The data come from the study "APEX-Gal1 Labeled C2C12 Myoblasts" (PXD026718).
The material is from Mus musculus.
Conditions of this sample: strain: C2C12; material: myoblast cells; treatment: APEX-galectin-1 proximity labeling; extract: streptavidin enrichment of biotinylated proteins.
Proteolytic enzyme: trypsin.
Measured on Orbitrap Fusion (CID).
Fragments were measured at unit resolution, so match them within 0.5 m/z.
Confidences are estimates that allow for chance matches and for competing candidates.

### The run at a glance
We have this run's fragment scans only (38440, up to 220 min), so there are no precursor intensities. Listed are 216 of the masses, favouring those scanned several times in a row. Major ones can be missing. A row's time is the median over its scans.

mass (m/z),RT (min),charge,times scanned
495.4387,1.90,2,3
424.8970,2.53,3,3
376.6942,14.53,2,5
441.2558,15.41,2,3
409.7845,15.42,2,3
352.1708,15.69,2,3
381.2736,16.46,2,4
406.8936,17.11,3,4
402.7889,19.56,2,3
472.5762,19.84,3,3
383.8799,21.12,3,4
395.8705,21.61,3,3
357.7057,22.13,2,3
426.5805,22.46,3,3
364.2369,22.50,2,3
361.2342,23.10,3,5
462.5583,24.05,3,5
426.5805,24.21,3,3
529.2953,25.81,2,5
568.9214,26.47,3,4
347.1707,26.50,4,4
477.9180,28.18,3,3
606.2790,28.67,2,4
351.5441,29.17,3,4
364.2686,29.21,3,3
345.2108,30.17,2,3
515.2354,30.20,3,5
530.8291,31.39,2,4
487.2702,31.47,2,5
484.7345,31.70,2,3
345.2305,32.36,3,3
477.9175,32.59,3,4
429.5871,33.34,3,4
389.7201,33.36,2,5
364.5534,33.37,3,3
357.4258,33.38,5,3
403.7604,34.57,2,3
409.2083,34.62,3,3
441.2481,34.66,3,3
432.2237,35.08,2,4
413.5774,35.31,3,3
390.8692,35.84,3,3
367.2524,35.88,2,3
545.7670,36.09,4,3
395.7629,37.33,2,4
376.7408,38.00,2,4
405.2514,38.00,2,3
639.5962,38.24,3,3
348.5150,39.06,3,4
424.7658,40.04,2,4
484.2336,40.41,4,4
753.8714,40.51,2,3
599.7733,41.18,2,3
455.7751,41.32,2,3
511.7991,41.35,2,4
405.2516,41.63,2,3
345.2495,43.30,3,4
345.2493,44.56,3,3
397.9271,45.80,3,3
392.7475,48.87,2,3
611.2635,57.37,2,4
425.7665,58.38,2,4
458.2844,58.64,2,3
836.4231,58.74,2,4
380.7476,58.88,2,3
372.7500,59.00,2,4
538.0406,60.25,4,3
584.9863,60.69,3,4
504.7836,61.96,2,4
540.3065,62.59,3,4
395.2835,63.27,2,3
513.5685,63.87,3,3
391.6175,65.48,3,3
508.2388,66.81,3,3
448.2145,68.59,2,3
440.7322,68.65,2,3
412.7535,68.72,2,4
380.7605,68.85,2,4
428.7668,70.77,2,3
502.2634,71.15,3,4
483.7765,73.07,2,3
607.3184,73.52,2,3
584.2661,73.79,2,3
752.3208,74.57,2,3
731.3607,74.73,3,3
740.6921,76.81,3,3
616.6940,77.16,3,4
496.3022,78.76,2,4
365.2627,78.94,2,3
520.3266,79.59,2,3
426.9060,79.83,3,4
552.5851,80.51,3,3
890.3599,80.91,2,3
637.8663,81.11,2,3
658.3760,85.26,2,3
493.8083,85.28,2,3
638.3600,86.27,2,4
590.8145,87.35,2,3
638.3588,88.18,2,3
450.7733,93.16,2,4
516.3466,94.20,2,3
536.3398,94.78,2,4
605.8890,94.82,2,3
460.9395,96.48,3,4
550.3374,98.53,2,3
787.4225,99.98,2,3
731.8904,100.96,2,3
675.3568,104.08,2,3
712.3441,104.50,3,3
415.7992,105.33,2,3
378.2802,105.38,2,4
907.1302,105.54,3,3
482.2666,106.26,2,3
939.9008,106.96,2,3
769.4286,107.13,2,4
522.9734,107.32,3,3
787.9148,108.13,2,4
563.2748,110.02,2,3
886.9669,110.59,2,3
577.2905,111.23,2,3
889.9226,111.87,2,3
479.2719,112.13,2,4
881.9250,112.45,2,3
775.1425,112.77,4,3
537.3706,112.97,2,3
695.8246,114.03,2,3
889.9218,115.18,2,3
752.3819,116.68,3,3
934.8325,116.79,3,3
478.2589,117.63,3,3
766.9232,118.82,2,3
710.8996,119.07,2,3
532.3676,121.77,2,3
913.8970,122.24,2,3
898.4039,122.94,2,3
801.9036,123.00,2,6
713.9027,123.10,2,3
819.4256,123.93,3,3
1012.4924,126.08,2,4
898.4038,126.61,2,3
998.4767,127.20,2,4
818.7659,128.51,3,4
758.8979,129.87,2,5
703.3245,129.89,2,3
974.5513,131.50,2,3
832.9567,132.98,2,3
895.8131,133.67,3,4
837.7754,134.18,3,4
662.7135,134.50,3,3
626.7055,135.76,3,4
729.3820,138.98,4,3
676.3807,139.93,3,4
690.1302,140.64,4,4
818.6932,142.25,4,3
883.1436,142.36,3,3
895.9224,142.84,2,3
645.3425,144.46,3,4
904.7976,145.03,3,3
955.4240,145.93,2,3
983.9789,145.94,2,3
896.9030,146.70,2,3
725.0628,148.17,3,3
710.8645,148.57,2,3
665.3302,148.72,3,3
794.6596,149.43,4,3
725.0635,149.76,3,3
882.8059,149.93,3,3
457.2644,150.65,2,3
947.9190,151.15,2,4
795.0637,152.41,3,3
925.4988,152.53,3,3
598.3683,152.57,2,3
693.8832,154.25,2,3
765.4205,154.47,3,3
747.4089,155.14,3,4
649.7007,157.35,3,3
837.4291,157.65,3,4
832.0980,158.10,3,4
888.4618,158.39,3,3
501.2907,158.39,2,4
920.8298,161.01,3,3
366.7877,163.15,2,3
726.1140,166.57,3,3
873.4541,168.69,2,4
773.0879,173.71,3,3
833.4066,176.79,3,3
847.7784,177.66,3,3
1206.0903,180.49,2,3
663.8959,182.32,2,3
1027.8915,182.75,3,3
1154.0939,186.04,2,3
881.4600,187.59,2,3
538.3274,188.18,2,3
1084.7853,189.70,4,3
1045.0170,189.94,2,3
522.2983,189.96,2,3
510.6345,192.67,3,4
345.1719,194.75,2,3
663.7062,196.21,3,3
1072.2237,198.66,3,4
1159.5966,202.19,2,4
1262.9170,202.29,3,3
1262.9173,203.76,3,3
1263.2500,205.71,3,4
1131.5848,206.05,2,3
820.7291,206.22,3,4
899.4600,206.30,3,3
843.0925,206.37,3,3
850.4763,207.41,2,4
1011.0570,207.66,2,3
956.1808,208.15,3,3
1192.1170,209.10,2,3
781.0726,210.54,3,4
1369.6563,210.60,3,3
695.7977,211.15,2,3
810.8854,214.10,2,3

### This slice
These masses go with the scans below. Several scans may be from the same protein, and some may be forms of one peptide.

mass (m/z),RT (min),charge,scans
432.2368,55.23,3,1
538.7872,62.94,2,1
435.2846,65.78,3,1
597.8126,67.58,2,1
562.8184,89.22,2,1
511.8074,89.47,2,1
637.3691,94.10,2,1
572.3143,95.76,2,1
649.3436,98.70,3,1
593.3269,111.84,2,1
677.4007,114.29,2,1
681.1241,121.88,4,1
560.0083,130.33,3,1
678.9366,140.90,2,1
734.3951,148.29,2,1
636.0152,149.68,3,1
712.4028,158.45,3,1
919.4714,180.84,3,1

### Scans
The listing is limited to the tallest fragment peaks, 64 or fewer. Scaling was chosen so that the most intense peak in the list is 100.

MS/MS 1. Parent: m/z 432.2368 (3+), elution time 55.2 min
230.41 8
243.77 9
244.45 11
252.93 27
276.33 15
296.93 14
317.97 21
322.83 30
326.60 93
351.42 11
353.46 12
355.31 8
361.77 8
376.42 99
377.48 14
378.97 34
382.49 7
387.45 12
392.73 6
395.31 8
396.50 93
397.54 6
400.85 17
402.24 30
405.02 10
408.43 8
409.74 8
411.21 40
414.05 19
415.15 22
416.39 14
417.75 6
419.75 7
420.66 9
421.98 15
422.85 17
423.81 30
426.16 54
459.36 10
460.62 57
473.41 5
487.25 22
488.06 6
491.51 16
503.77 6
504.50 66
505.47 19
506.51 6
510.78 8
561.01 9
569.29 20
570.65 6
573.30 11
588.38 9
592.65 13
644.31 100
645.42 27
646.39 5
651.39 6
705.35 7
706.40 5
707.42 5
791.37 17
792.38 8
Peaks accounted for:
- y(1) +K(tmt), 376.42
- y(2) +Q, 504.50
- y(2)++, 252.93
- y(3) +F, 651.39
- y(3)++, 326.60
- y(4)++ +A, 361.77
- b(5), 573.30
- b(6) +A, 644.31
- b(6)++, 322.83
- b(7) +F, 791.37
- b(7)++, 396.50
- b(8)++ +Q, 460.62
- b(3)-H2O, 355.31
- y(1) 13C, 377.48
- y(2) 13C, 505.47
- b(6) 13C, 645.42
- b(7) 13C, 792.38
Peptide candidates:
1. RTDEAAFQK(tmt) 95%

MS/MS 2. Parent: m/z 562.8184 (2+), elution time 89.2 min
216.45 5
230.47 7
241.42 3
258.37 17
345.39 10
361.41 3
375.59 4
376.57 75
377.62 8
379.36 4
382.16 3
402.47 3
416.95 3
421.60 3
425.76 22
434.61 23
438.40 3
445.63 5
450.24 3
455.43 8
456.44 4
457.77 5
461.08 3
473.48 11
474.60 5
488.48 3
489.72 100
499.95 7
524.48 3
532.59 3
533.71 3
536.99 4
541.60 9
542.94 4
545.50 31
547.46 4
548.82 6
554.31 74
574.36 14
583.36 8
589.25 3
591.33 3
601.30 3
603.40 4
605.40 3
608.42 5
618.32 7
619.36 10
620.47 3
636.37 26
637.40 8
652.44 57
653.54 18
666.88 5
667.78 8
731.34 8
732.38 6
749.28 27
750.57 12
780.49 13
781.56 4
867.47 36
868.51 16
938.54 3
Peaks accounted for:
- y(1) +K(tmt), 376.57
- y(2) +L, 489.72
- y(3) +Y, 652.44
- y(4) +Q, 780.49
- y(5) +S, 867.47
- y(5)++, 434.61
- b(2) +WA, 258.37
- b(3) +S, 345.39
- b(4) +Q, 473.48
- b(5) +Y, 636.37
- b(6) +L, 749.28
- b(4)-H2O, 455.43
- b(5)-H2O, 618.32
- b(5)-NH3, 619.36
- b(6)-H2O, 731.34
- precursor-H2O++, 554.31
- y(1) 13C, 377.62
- b(4) 13C, 474.60
- b(5)-NH3 13C, 620.47
- b(5) 13C, 637.40
- y(3) 13C, 653.54
- y(4) 13C, 781.56
- y(5) 13C, 868.51
Peptide candidates:
1. WASQYLK(tmt) 99%

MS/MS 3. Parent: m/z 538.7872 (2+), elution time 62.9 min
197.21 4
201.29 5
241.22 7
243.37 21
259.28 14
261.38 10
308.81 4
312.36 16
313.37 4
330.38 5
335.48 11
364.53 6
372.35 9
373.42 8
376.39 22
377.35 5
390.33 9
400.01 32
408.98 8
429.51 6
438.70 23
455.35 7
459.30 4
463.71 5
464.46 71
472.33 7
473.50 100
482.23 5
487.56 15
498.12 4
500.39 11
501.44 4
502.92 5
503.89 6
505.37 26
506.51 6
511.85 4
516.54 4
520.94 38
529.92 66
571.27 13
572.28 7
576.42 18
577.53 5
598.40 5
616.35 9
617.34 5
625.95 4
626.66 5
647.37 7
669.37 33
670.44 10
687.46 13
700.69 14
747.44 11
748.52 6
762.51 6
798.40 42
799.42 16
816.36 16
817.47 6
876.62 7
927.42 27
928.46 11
Peaks accounted for:
- y(2) +EL, 261.38
- y(3) +E, 390.33
- y(4) +K(tmt), 747.44
- y(5) +E, 876.62
- y(5)++, 438.70
- b(4), 687.46
- b(5) +E, 816.36
- b(5)++, 408.98
- b(6)++ +E, 473.50
- b(4)-H2O, 669.37
- b(5)-H2O, 798.40
- b(6)-H2O, 927.42
- precursor-H2O++, 529.92
- b(4)-H2O 13C, 670.44
- y(4) 13C, 748.52
- b(5) 13C, 817.47
Peptide candidates:
1. EAEK(tmt)EEL 95%

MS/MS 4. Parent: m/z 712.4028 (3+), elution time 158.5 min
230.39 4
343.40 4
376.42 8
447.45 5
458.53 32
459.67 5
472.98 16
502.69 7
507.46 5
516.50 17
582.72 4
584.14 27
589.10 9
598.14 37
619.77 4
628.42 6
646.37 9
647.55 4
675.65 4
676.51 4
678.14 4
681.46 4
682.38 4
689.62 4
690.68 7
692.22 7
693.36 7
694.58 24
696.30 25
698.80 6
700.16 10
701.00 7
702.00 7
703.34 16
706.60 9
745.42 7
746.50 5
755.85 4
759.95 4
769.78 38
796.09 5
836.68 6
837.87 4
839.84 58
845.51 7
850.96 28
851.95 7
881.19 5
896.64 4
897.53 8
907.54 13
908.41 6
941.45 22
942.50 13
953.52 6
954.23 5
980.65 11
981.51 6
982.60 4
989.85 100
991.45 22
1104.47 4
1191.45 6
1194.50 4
Peaks accounted for:
- y(5), 745.42
- y(7) +PV, 941.45
- y(8) +Y, 1104.47
- y(9) +S, 1191.45
- y(11)++ +K(tmt)E, 839.84
- b(1) +(tmt)-L, 343.40
- b(4)++ +DK(tmt)E, 472.98
- b(5)++ +S, 516.50
- b(6) +Y, 1194.50
- b(7)++ +P, 646.37
- b(8)++ +V, 696.30
- b(9)++ +F, 769.78
- b(10)++ +Y, 850.96
- b(11)++ +L, 907.54
- y(4) or b(6)++, 598.14
- precursor-H2O+++, 706.60
- y(7) 13C, 942.50
Peptide candidates:
1. (tmt)-LDK(tmt)ESYPVFYLFR 99%

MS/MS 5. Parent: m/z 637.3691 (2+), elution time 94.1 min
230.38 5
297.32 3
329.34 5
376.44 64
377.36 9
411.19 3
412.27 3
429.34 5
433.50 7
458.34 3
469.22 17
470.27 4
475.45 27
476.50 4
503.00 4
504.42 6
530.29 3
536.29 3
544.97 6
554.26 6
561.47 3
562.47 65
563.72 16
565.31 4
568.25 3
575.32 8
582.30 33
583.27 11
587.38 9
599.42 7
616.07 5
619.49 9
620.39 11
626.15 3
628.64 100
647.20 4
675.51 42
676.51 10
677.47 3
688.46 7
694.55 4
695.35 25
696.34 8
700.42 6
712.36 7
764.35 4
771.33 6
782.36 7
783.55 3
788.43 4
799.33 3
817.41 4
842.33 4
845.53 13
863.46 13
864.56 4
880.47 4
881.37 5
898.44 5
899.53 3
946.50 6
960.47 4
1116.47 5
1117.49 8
Peaks accounted for:
- y(1) +K(tmt), 376.44
- y(2) +V, 475.45
- y(3) +S, 562.47
- y(4) +L, 675.51
- y(6) +GL, 845.53
- b(4), 429.34
- b(6) +GL, 599.42
- b(7) +L, 712.36
- b(8) +S, 799.33
- b(9) +V, 898.44
- b(3)-NH3, 297.32
- b(4)-H2O, 411.19
- b(4)-NH3, 412.27
- b(5)-NH3, 469.22
- b(6)-NH3, 582.30
- b(7)-H2O, 694.55
- b(7)-NH3, 695.35
- b(8)-NH3, 782.36
- b(9)-H2O, 880.47
- precursor-H2O++, 628.64
- y(1) 13C, 377.36
- b(5)-NH3 13C, 470.27
- y(2) 13C, 476.50
- b(6)-NH3 13C, 583.27
- y(4) 13C, 676.51
- b(7)-NH3 13C, 696.34
- b(8)-NH3 13C, 783.55
- b(9) 13C, 899.53
Peptide candidates:
1. QGQDGLLSVK(tmt) 99%

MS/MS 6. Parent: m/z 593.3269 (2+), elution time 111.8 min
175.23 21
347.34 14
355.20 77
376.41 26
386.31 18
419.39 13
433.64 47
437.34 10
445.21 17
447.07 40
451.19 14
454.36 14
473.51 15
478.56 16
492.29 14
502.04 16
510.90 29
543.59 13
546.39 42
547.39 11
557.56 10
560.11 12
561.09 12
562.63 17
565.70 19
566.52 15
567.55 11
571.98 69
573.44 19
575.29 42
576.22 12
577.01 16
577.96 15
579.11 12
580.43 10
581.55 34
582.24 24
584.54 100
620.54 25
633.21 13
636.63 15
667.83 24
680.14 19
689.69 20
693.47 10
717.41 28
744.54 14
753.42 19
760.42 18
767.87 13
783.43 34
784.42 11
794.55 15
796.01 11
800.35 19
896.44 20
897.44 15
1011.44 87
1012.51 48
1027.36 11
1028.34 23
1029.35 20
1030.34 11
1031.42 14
Peaks accounted for:
- y(1) +R, 175.23
- y(6), 800.35
- b(2) +(tmt)-GV, 386.31
- b(4) +SF, 620.54
- b(5) +Y, 783.43
- b(6) +L, 896.44
- b(7) +D, 1011.44
- a(3), 445.21
- precursor-H2O++, 584.54
- b(5) 13C, 784.42
- b(6) 13C, 897.44
- b(7) 13C, 1012.51
Peptide candidates:
1. (tmt)-GVSFYLDR 90%

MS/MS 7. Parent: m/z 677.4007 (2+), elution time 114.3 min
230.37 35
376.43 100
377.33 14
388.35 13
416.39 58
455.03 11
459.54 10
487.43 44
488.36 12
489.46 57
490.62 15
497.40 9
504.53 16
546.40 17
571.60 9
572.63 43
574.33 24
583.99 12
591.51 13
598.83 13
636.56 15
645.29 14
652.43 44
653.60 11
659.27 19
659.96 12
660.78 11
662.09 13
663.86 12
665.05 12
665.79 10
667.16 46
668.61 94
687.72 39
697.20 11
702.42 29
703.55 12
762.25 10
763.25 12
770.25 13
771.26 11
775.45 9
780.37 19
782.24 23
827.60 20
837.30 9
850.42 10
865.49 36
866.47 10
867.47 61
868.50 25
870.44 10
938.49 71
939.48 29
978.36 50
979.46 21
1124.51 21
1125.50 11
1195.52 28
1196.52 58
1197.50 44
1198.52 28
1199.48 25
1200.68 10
Against scan 2, this peptide measures about 229.16 Da heavier. Recurring here: scan 2's y(1), y(2), y(3), y(4) and y(5). Shifted by that mass: scan 2's b(2) to 487.43, b(3) to 574.33, b(4) to 702.42, b(5) to 865.49, b(6) to 978.36.
Peaks accounted for:
- y(1) +K(tmt), 376.43
- y(2) +L, 489.46
- y(3) +Y, 652.43
- y(4) +Q, 780.37
- y(5) +S, 867.47
- y(6) +A, 938.49
- b(1) +(tmt)-W, 416.39
- b(2) +A, 487.43
- b(3) +S, 574.33
- b(4) +Q, 702.42
- b(5) +Y, 865.49
- b(6) +L, 978.36
- a(1), 388.35
- a(3), 546.40
- precursor-H2O++, 668.61
- y(1) 13C, 377.33
- b(2) 13C, 488.36
- y(2) 13C, 490.62
- y(3) 13C, 653.60
- b(4) 13C, 703.55
- b(5) 13C, 866.47
- y(5) 13C, 868.50
- y(6) 13C, 939.48
- b(6) 13C, 979.46
Peptide candidates:
1. (tmt)-WASQYLK(tmt) 99%

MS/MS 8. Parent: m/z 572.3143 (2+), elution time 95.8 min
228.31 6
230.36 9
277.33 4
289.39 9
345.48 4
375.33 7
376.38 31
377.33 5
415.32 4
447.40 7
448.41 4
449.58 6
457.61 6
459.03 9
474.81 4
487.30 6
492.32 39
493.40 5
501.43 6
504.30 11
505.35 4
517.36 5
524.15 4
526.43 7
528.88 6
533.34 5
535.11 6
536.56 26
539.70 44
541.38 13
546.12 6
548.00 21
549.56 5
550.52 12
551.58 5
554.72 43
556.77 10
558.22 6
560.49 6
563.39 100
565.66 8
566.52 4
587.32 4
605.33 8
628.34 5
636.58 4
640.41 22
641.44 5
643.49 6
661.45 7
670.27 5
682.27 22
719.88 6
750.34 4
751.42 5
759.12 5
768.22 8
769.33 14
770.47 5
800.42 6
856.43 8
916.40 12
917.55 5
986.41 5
Peaks accounted for:
- y(1) +K(tmt), 376.38
- y(2) +Y, 539.70
- y(3) +T, 640.41
- y(4) +E, 769.33
- y(5) +F, 916.40
- y(5)++, 459.03
- b(2) +LN, 228.31
- b(3) +F, 375.33
- b(4) +E, 504.30
- b(5) +T, 605.33
- b(4)-NH3, 487.30
- b(5)-H2O, 587.32
- b(6)-H2O, 750.34
- precursor-H2O++, 563.39
- y(1) 13C, 377.33
- b(4) 13C, 505.35
- y(3) 13C, 641.44
- y(4) 13C, 770.47
- y(5) 13C, 917.55
Peptide candidates:
1. LNFETYK(tmt) 95%

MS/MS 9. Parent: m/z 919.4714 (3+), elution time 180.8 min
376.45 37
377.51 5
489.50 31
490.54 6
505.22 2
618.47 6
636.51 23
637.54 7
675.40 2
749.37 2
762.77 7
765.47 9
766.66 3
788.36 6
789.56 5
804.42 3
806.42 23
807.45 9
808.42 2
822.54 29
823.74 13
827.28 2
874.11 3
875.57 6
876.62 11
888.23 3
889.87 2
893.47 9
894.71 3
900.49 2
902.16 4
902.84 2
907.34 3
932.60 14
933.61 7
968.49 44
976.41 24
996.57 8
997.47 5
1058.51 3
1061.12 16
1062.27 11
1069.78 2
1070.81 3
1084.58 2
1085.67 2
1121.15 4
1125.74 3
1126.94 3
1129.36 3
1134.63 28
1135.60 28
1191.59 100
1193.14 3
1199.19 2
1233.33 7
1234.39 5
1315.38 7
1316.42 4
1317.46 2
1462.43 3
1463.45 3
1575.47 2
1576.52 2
Peaks accounted for:
- y(1) +K(tmt), 376.45
- y(2) +I, 489.50
- y(3) +F, 636.51
- y(4) +E, 765.47
- y(5) +G, 822.54
- y(6) +A, 893.47
- y(12)++, 762.77
- y(16)++, 976.41
- y(19)++ +LGM, 1126.94
- b(5), 505.22
- b(7) +LG, 675.40
- b(8) +M, 806.42
- b(20)++, 996.57
- b(22)++ +EF, 1134.63
- y(5)-H2O, 804.42
- b(8)-H2O, 788.36
- b(22)-H2O++, 1125.74
- b(18)++ or a(10), 932.60
- b(21)++ or y(18)-H2O++, 1061.12
- y(1) 13C, 377.51
- y(2) 13C, 490.54
- y(3) 13C, 637.54
- y(4) 13C, 766.66
- b(8) 13C, 807.45
Peptide candidates:
1. GQGVYLGMPGC(cam)LPAYDALAGEFIK(tmt) 99%

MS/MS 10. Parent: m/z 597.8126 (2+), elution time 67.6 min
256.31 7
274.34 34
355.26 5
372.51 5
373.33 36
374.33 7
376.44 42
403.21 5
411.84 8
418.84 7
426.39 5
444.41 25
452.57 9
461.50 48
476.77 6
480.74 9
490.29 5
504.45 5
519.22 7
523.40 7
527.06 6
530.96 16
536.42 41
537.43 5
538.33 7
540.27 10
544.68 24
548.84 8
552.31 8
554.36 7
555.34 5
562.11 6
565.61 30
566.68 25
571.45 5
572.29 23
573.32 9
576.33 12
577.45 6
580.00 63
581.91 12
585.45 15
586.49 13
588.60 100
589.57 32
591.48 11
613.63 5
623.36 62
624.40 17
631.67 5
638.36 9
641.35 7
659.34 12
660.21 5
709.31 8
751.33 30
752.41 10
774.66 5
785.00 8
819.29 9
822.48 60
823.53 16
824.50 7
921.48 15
Peaks accounted for:
- y(2) +C(cam)K(tmt), 536.42
- y(3) +S, 623.36
- y(4) +Q, 751.33
- y(5) +A, 822.48
- y(5)++, 411.84
- y(6) +V, 921.48
- y(6)++, 461.50
- b(2) +SW, 274.34
- b(3) +V, 373.33
- b(4) +A, 444.41
- b(5) +Q, 572.29
- b(6) +S, 659.34
- b(7) +C(cam), 819.29
- b(3)-H2O, 355.26
- b(4)-H2O, 426.39
- b(6)-H2O, 641.35
- y(1) or y(4)++, 376.44
- precursor-H2O++, 588.60
- b(3) 13C, 374.33
- y(2) 13C, 537.43
- b(5) 13C, 573.32
- y(3) 13C, 624.40
- b(6) 13C, 660.21
- y(4) 13C, 752.41
- y(5) 13C, 823.53
Peptide candidates:
1. SWVAQSC(cam)K(tmt) 99%

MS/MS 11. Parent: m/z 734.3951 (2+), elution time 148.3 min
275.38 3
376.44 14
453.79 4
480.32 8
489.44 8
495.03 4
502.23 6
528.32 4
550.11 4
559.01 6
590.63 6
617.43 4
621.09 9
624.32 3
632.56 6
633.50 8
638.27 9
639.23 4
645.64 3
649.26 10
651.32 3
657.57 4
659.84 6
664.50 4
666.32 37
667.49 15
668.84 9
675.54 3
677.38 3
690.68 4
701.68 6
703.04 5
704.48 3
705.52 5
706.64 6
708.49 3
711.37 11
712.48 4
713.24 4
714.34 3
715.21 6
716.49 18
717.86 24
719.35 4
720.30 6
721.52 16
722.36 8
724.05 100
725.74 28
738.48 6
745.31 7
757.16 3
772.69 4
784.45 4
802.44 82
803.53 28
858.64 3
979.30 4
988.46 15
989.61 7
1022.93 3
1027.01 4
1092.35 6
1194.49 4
Peaks accounted for:
- y(1) +K(tmt), 376.44
- y(2) +L, 489.44
- y(3) +T, 590.63
- y(4) +D, 705.52
- y(5) +P, 802.44
- y(6) +W, 988.46
- b(4), 480.32
- b(5) +W, 666.32
- y(5)-H2O, 784.45
- b(5)-NH3, 649.26
- b(6)-H2O, 745.31
- a(5), 638.27
- precursor-H2O++, 725.74
- b(5) 13C, 667.49
- y(5) 13C, 803.53
- y(6) 13C, 989.61
Peptide candidates:
1. FGFQWPDTLK(tmt) 99%

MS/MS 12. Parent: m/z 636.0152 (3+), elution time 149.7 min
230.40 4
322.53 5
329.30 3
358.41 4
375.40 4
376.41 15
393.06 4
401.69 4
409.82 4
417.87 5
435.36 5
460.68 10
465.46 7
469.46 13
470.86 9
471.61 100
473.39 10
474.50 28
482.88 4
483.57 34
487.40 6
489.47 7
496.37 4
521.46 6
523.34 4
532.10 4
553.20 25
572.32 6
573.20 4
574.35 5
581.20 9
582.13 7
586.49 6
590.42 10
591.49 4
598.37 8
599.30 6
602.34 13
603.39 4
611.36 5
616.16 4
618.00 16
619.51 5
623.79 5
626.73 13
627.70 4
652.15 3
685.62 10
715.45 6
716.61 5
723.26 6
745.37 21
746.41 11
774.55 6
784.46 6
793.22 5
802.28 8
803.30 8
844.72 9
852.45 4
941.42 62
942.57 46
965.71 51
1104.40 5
Relative to scan 4, the neutral mass is about 229.16 Da lighter. The peaks in common include that scan's y(5) and y(7). Moved by the same mass: scan 4's b(6) to 965.71.
Peaks accounted for:
- y(3) +LFR, 435.36
- y(4) +Y, 598.37
- y(5) +F, 745.37
- y(6) +V, 844.72
- y(7) +P, 941.42
- y(7)++, 471.61
- y(8)++ +Y, 553.20
- b(3) +LDK(tmt), 586.49
- b(4) +E, 715.45
- b(5) +S, 802.28
- b(6) +Y, 965.71
- b(6)++, 483.57
- b(6)-H2O++, 474.50
- b(8)++ or y(4)-NH3, 581.20
- y(5) 13C, 746.41
- y(7) 13C, 942.57
Peptide candidates:
1. LDK(tmt)ESYPVFYLFR 99%

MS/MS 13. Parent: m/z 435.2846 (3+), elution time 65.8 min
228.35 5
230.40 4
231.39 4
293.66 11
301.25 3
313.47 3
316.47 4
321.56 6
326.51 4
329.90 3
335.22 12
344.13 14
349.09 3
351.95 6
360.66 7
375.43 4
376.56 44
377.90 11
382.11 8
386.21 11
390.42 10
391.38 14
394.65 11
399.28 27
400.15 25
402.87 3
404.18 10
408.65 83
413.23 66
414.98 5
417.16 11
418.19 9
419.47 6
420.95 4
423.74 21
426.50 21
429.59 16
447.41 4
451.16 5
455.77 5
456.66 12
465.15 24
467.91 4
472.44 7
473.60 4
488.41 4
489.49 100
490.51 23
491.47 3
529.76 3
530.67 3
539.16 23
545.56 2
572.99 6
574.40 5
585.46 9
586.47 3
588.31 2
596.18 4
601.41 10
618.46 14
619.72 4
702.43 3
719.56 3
Peaks accounted for:
- y(1) +K(tmt), 376.56
- y(2) +L, 489.49
- y(3) +E, 618.46
- y(4) +T, 719.56
- y(5)++ +K(tmt), 539.16
- b(2) +LN, 228.35
- b(3) +K(tmt), 585.46
- b(4)++ +T, 344.13
- b(5)++ +E, 408.65
- b(6)++ +L, 465.15
- y(3)-NH3, 601.41
- precursor-H2O+++, 429.59
- y(2) 13C, 490.51
- b(3) 13C, 586.47
Peptide candidates:
1. LNK(tmt)TELK(tmt) 90%

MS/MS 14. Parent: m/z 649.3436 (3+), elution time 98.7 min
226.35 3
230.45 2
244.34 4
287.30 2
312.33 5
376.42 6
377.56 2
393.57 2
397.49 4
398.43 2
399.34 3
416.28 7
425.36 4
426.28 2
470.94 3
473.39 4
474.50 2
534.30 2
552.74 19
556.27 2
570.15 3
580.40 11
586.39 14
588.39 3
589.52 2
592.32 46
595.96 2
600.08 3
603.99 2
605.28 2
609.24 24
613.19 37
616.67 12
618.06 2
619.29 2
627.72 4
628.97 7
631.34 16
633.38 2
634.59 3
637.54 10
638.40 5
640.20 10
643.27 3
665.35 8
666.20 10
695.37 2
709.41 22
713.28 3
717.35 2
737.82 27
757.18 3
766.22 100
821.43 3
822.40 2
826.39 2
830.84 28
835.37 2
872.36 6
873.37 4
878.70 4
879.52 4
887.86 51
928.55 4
Peaks accounted for:
- y(1) +K(tmt), 376.42
- y(6)++, 470.94
- y(7)++ +Y, 552.74
- y(8)++ +L, 609.24
- y(10)++ +SL, 709.41
- y(11)++ +G, 737.82
- y(12)++ +G, 766.22
- y(13)++ +E, 830.84
- y(14)++ +N, 887.86
- y(14)+++, 592.32
- b(4), 416.28
- y(9)++ or y(4)-H2O, 665.35
- y(1) 13C, 377.56
Peptide candidates:
1. TANEGGSLLYEQLGHK(tmt) 99%

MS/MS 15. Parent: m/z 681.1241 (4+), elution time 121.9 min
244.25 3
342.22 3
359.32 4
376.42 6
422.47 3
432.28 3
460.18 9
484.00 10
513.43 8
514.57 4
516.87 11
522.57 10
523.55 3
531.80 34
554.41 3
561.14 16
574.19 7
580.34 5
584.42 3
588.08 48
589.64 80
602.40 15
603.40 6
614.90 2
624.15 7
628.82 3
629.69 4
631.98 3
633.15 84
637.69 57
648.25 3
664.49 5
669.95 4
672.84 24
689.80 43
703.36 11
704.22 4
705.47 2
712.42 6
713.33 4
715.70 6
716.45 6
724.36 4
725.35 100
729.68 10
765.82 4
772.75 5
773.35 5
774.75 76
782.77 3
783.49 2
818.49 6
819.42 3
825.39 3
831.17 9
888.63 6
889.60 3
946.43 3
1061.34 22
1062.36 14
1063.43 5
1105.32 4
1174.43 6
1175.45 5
Peaks accounted for:
- y(1) +K(tmt), 376.42
- y(7), 1061.34
- b(4), 712.42
- b(5) +I, 825.39
- b(12)++, 831.17
- b(8)++ or y(8)++, 588.08
- y(11)++ or b(11)++, 774.75
- y(7) 13C, 1062.36
Peptide candidates:
1. (tmt)-FHVVITTFEMILADC(cam)PELK(tmt) 45%
2. (tmt)-FHVVLTTFEMILADC(cam)PELK(tmt) 45%
Leucine and isoleucine cannot be told apart here.

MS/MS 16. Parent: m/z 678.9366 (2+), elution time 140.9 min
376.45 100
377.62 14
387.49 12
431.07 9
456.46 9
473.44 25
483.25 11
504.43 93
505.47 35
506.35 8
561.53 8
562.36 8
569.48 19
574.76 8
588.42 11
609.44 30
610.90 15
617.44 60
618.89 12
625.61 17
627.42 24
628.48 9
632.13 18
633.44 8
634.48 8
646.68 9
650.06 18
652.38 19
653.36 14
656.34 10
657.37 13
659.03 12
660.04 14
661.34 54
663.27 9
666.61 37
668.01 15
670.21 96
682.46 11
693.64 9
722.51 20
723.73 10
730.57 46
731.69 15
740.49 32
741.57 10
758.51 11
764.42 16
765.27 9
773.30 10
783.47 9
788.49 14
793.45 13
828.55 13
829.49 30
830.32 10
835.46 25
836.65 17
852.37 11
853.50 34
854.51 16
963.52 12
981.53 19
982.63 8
Peaks accounted for:
- y(1) +K(tmt), 376.45
- y(2) +Q, 504.43
- y(3) +L, 617.44
- y(4) +L, 730.57
- y(5) +V, 829.49
- b(6), 627.42
- b(7) +L, 740.49
- b(8) +L, 853.50
- b(9) +Q, 981.53
- b(6)-H2O, 609.44
- b(7)-H2O, 722.51
- b(9)-H2O, 963.52
- precursor-H2O++, 670.21
- y(1) 13C, 377.62
- y(2) 13C, 505.47
- b(6) 13C, 628.48
- y(4) 13C, 731.69
- b(7) 13C, 741.57
- y(5) 13C, 830.32
- b(8) 13C, 854.51
- b(9) 13C, 982.63
Peptide candidates:
1. LAELTVLLQK(tmt) 99%

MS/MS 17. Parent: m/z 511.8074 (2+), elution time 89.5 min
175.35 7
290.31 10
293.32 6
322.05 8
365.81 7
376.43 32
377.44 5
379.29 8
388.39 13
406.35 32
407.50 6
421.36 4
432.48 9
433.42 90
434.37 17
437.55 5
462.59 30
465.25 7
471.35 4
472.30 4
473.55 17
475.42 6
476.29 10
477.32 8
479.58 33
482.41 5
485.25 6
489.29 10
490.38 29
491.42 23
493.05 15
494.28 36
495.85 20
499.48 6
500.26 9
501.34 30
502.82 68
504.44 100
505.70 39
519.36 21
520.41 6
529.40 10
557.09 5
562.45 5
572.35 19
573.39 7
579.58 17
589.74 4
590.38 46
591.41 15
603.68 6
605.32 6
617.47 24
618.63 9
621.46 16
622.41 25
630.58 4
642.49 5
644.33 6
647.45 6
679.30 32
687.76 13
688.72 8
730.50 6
Peaks accounted for:
- y(1) +K(tmt), 376.43
- y(2) +G, 433.42
- y(3) +A, 504.44
- y(4) +I, 617.47
- y(5) +L, 730.50
- y(5)++, 365.81
- b(2) +EY, 293.32
- b(3) +L, 406.35
- b(4) +I, 519.36
- b(5) +A, 590.38
- b(6) +G, 647.45
- b(4)-H2O, 501.34
- b(5)-H2O, 572.35
- a(5), 562.45
- precursor-H2O++, 502.82
- y(1) 13C, 377.44
- b(3) 13C, 407.50
- y(2) 13C, 434.37
- b(4) 13C, 520.41
- b(5)-H2O 13C, 573.39
- b(5) 13C, 591.41
- y(4) 13C, 618.63
Peptide candidates:
1. EYLIAGK(tmt) 95%

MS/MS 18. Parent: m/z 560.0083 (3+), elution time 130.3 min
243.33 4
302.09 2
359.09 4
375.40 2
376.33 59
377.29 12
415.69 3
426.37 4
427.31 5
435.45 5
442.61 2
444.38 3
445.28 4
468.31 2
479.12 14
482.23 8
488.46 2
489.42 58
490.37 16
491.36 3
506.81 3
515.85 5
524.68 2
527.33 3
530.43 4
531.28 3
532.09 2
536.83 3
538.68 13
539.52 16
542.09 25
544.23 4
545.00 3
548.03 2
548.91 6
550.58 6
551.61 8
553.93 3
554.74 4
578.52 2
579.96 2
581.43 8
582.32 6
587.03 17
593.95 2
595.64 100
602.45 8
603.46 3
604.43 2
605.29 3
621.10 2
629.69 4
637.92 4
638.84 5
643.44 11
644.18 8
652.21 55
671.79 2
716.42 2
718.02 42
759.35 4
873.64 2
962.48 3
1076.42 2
Peaks accounted for:
- y(1) +K(tmt), 376.33
- y(2) +L, 489.42
- y(3) +L, 602.45
- y(4) +N, 716.42
- b(8), 962.48
- b(9)++ +N, 538.68
- b(10)++ +L, 595.64
- b(11)++ +L, 652.21
- y(1) 13C, 377.29
- y(2) 13C, 490.37
- y(3) 13C, 603.46
Peptide candidates:
1. VQHLELELNLLK(tmt) 95%

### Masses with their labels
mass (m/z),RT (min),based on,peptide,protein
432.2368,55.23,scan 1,RTDEAAFQK(tmt),S100a4
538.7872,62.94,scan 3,EAEK(tmt)EEL,Erp29 (or a close relative)
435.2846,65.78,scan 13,LNK(tmt)TELK(tmt),S100a4
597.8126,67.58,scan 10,SWVAQSC(cam)K(tmt),Fzd1
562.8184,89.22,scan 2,WASQYLK(tmt),Erp29
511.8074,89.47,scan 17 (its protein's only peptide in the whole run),EYLIAGK(tmt),Timp2 (rests on one peptide)
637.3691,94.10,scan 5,QGQDGLLSVK(tmt),Erp29
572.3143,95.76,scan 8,LNFETYK(tmt),Sun1
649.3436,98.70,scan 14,TANEGGSLLYEQLGHK(tmt),Slc38a2
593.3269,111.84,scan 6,(tmt)-GVSFYLDR,Sun1
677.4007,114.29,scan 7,(tmt)-WASQYLK(tmt),Erp29
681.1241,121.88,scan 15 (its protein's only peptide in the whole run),(tmt)-FHVVITTFEMILADC(cam)PELK(tmt) (I or L uncertain),Chd6 (rests on one peptide)
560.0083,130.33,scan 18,VQHLELELNLLK(tmt),Sun1
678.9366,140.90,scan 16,LAELTVLLQK(tmt),Sun1
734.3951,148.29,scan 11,FGFQWPDTLK(tmt),Fzd1
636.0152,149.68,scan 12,LDK(tmt)ESYPVFYLFR,Erp29
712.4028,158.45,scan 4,(tmt)-LDK(tmt)ESYPVFYLFR,Erp29
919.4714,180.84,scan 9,GQGVYLGMPGC(cam)LPAYDALAGEFIK(tmt),Erp29

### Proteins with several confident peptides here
- Scans 1 and 13: 2 peptides of Protein S100-A4 (S100a4, P07091). These scans cover residues 29-35 and 49-57 of its 101 residues.
- Scans 2, 3, 4, 5, 7, 9 and 12: 5 peptides of Endoplasmic reticulum resident protein 29 (Erp29, P57759). These scans cover residues 112-124, 149-172, 185-194, 200-206 and 256-262 of its 262 residues. 1 of the peptides could also come from a close relative.
- Scans 6, 8, 16 and 18: 4 peptides of SUN domain-containing protein 1 (Sun1, Q9D666). These scans cover residues 222-229, 256-262, 508-517 and 611-622 of its 913 residues.
- Scans 10 and 11: 2 peptides of Frizzled-1 (Fzd1, O70421). These scans cover residues 200-209 and 563-570 of its 642 residues.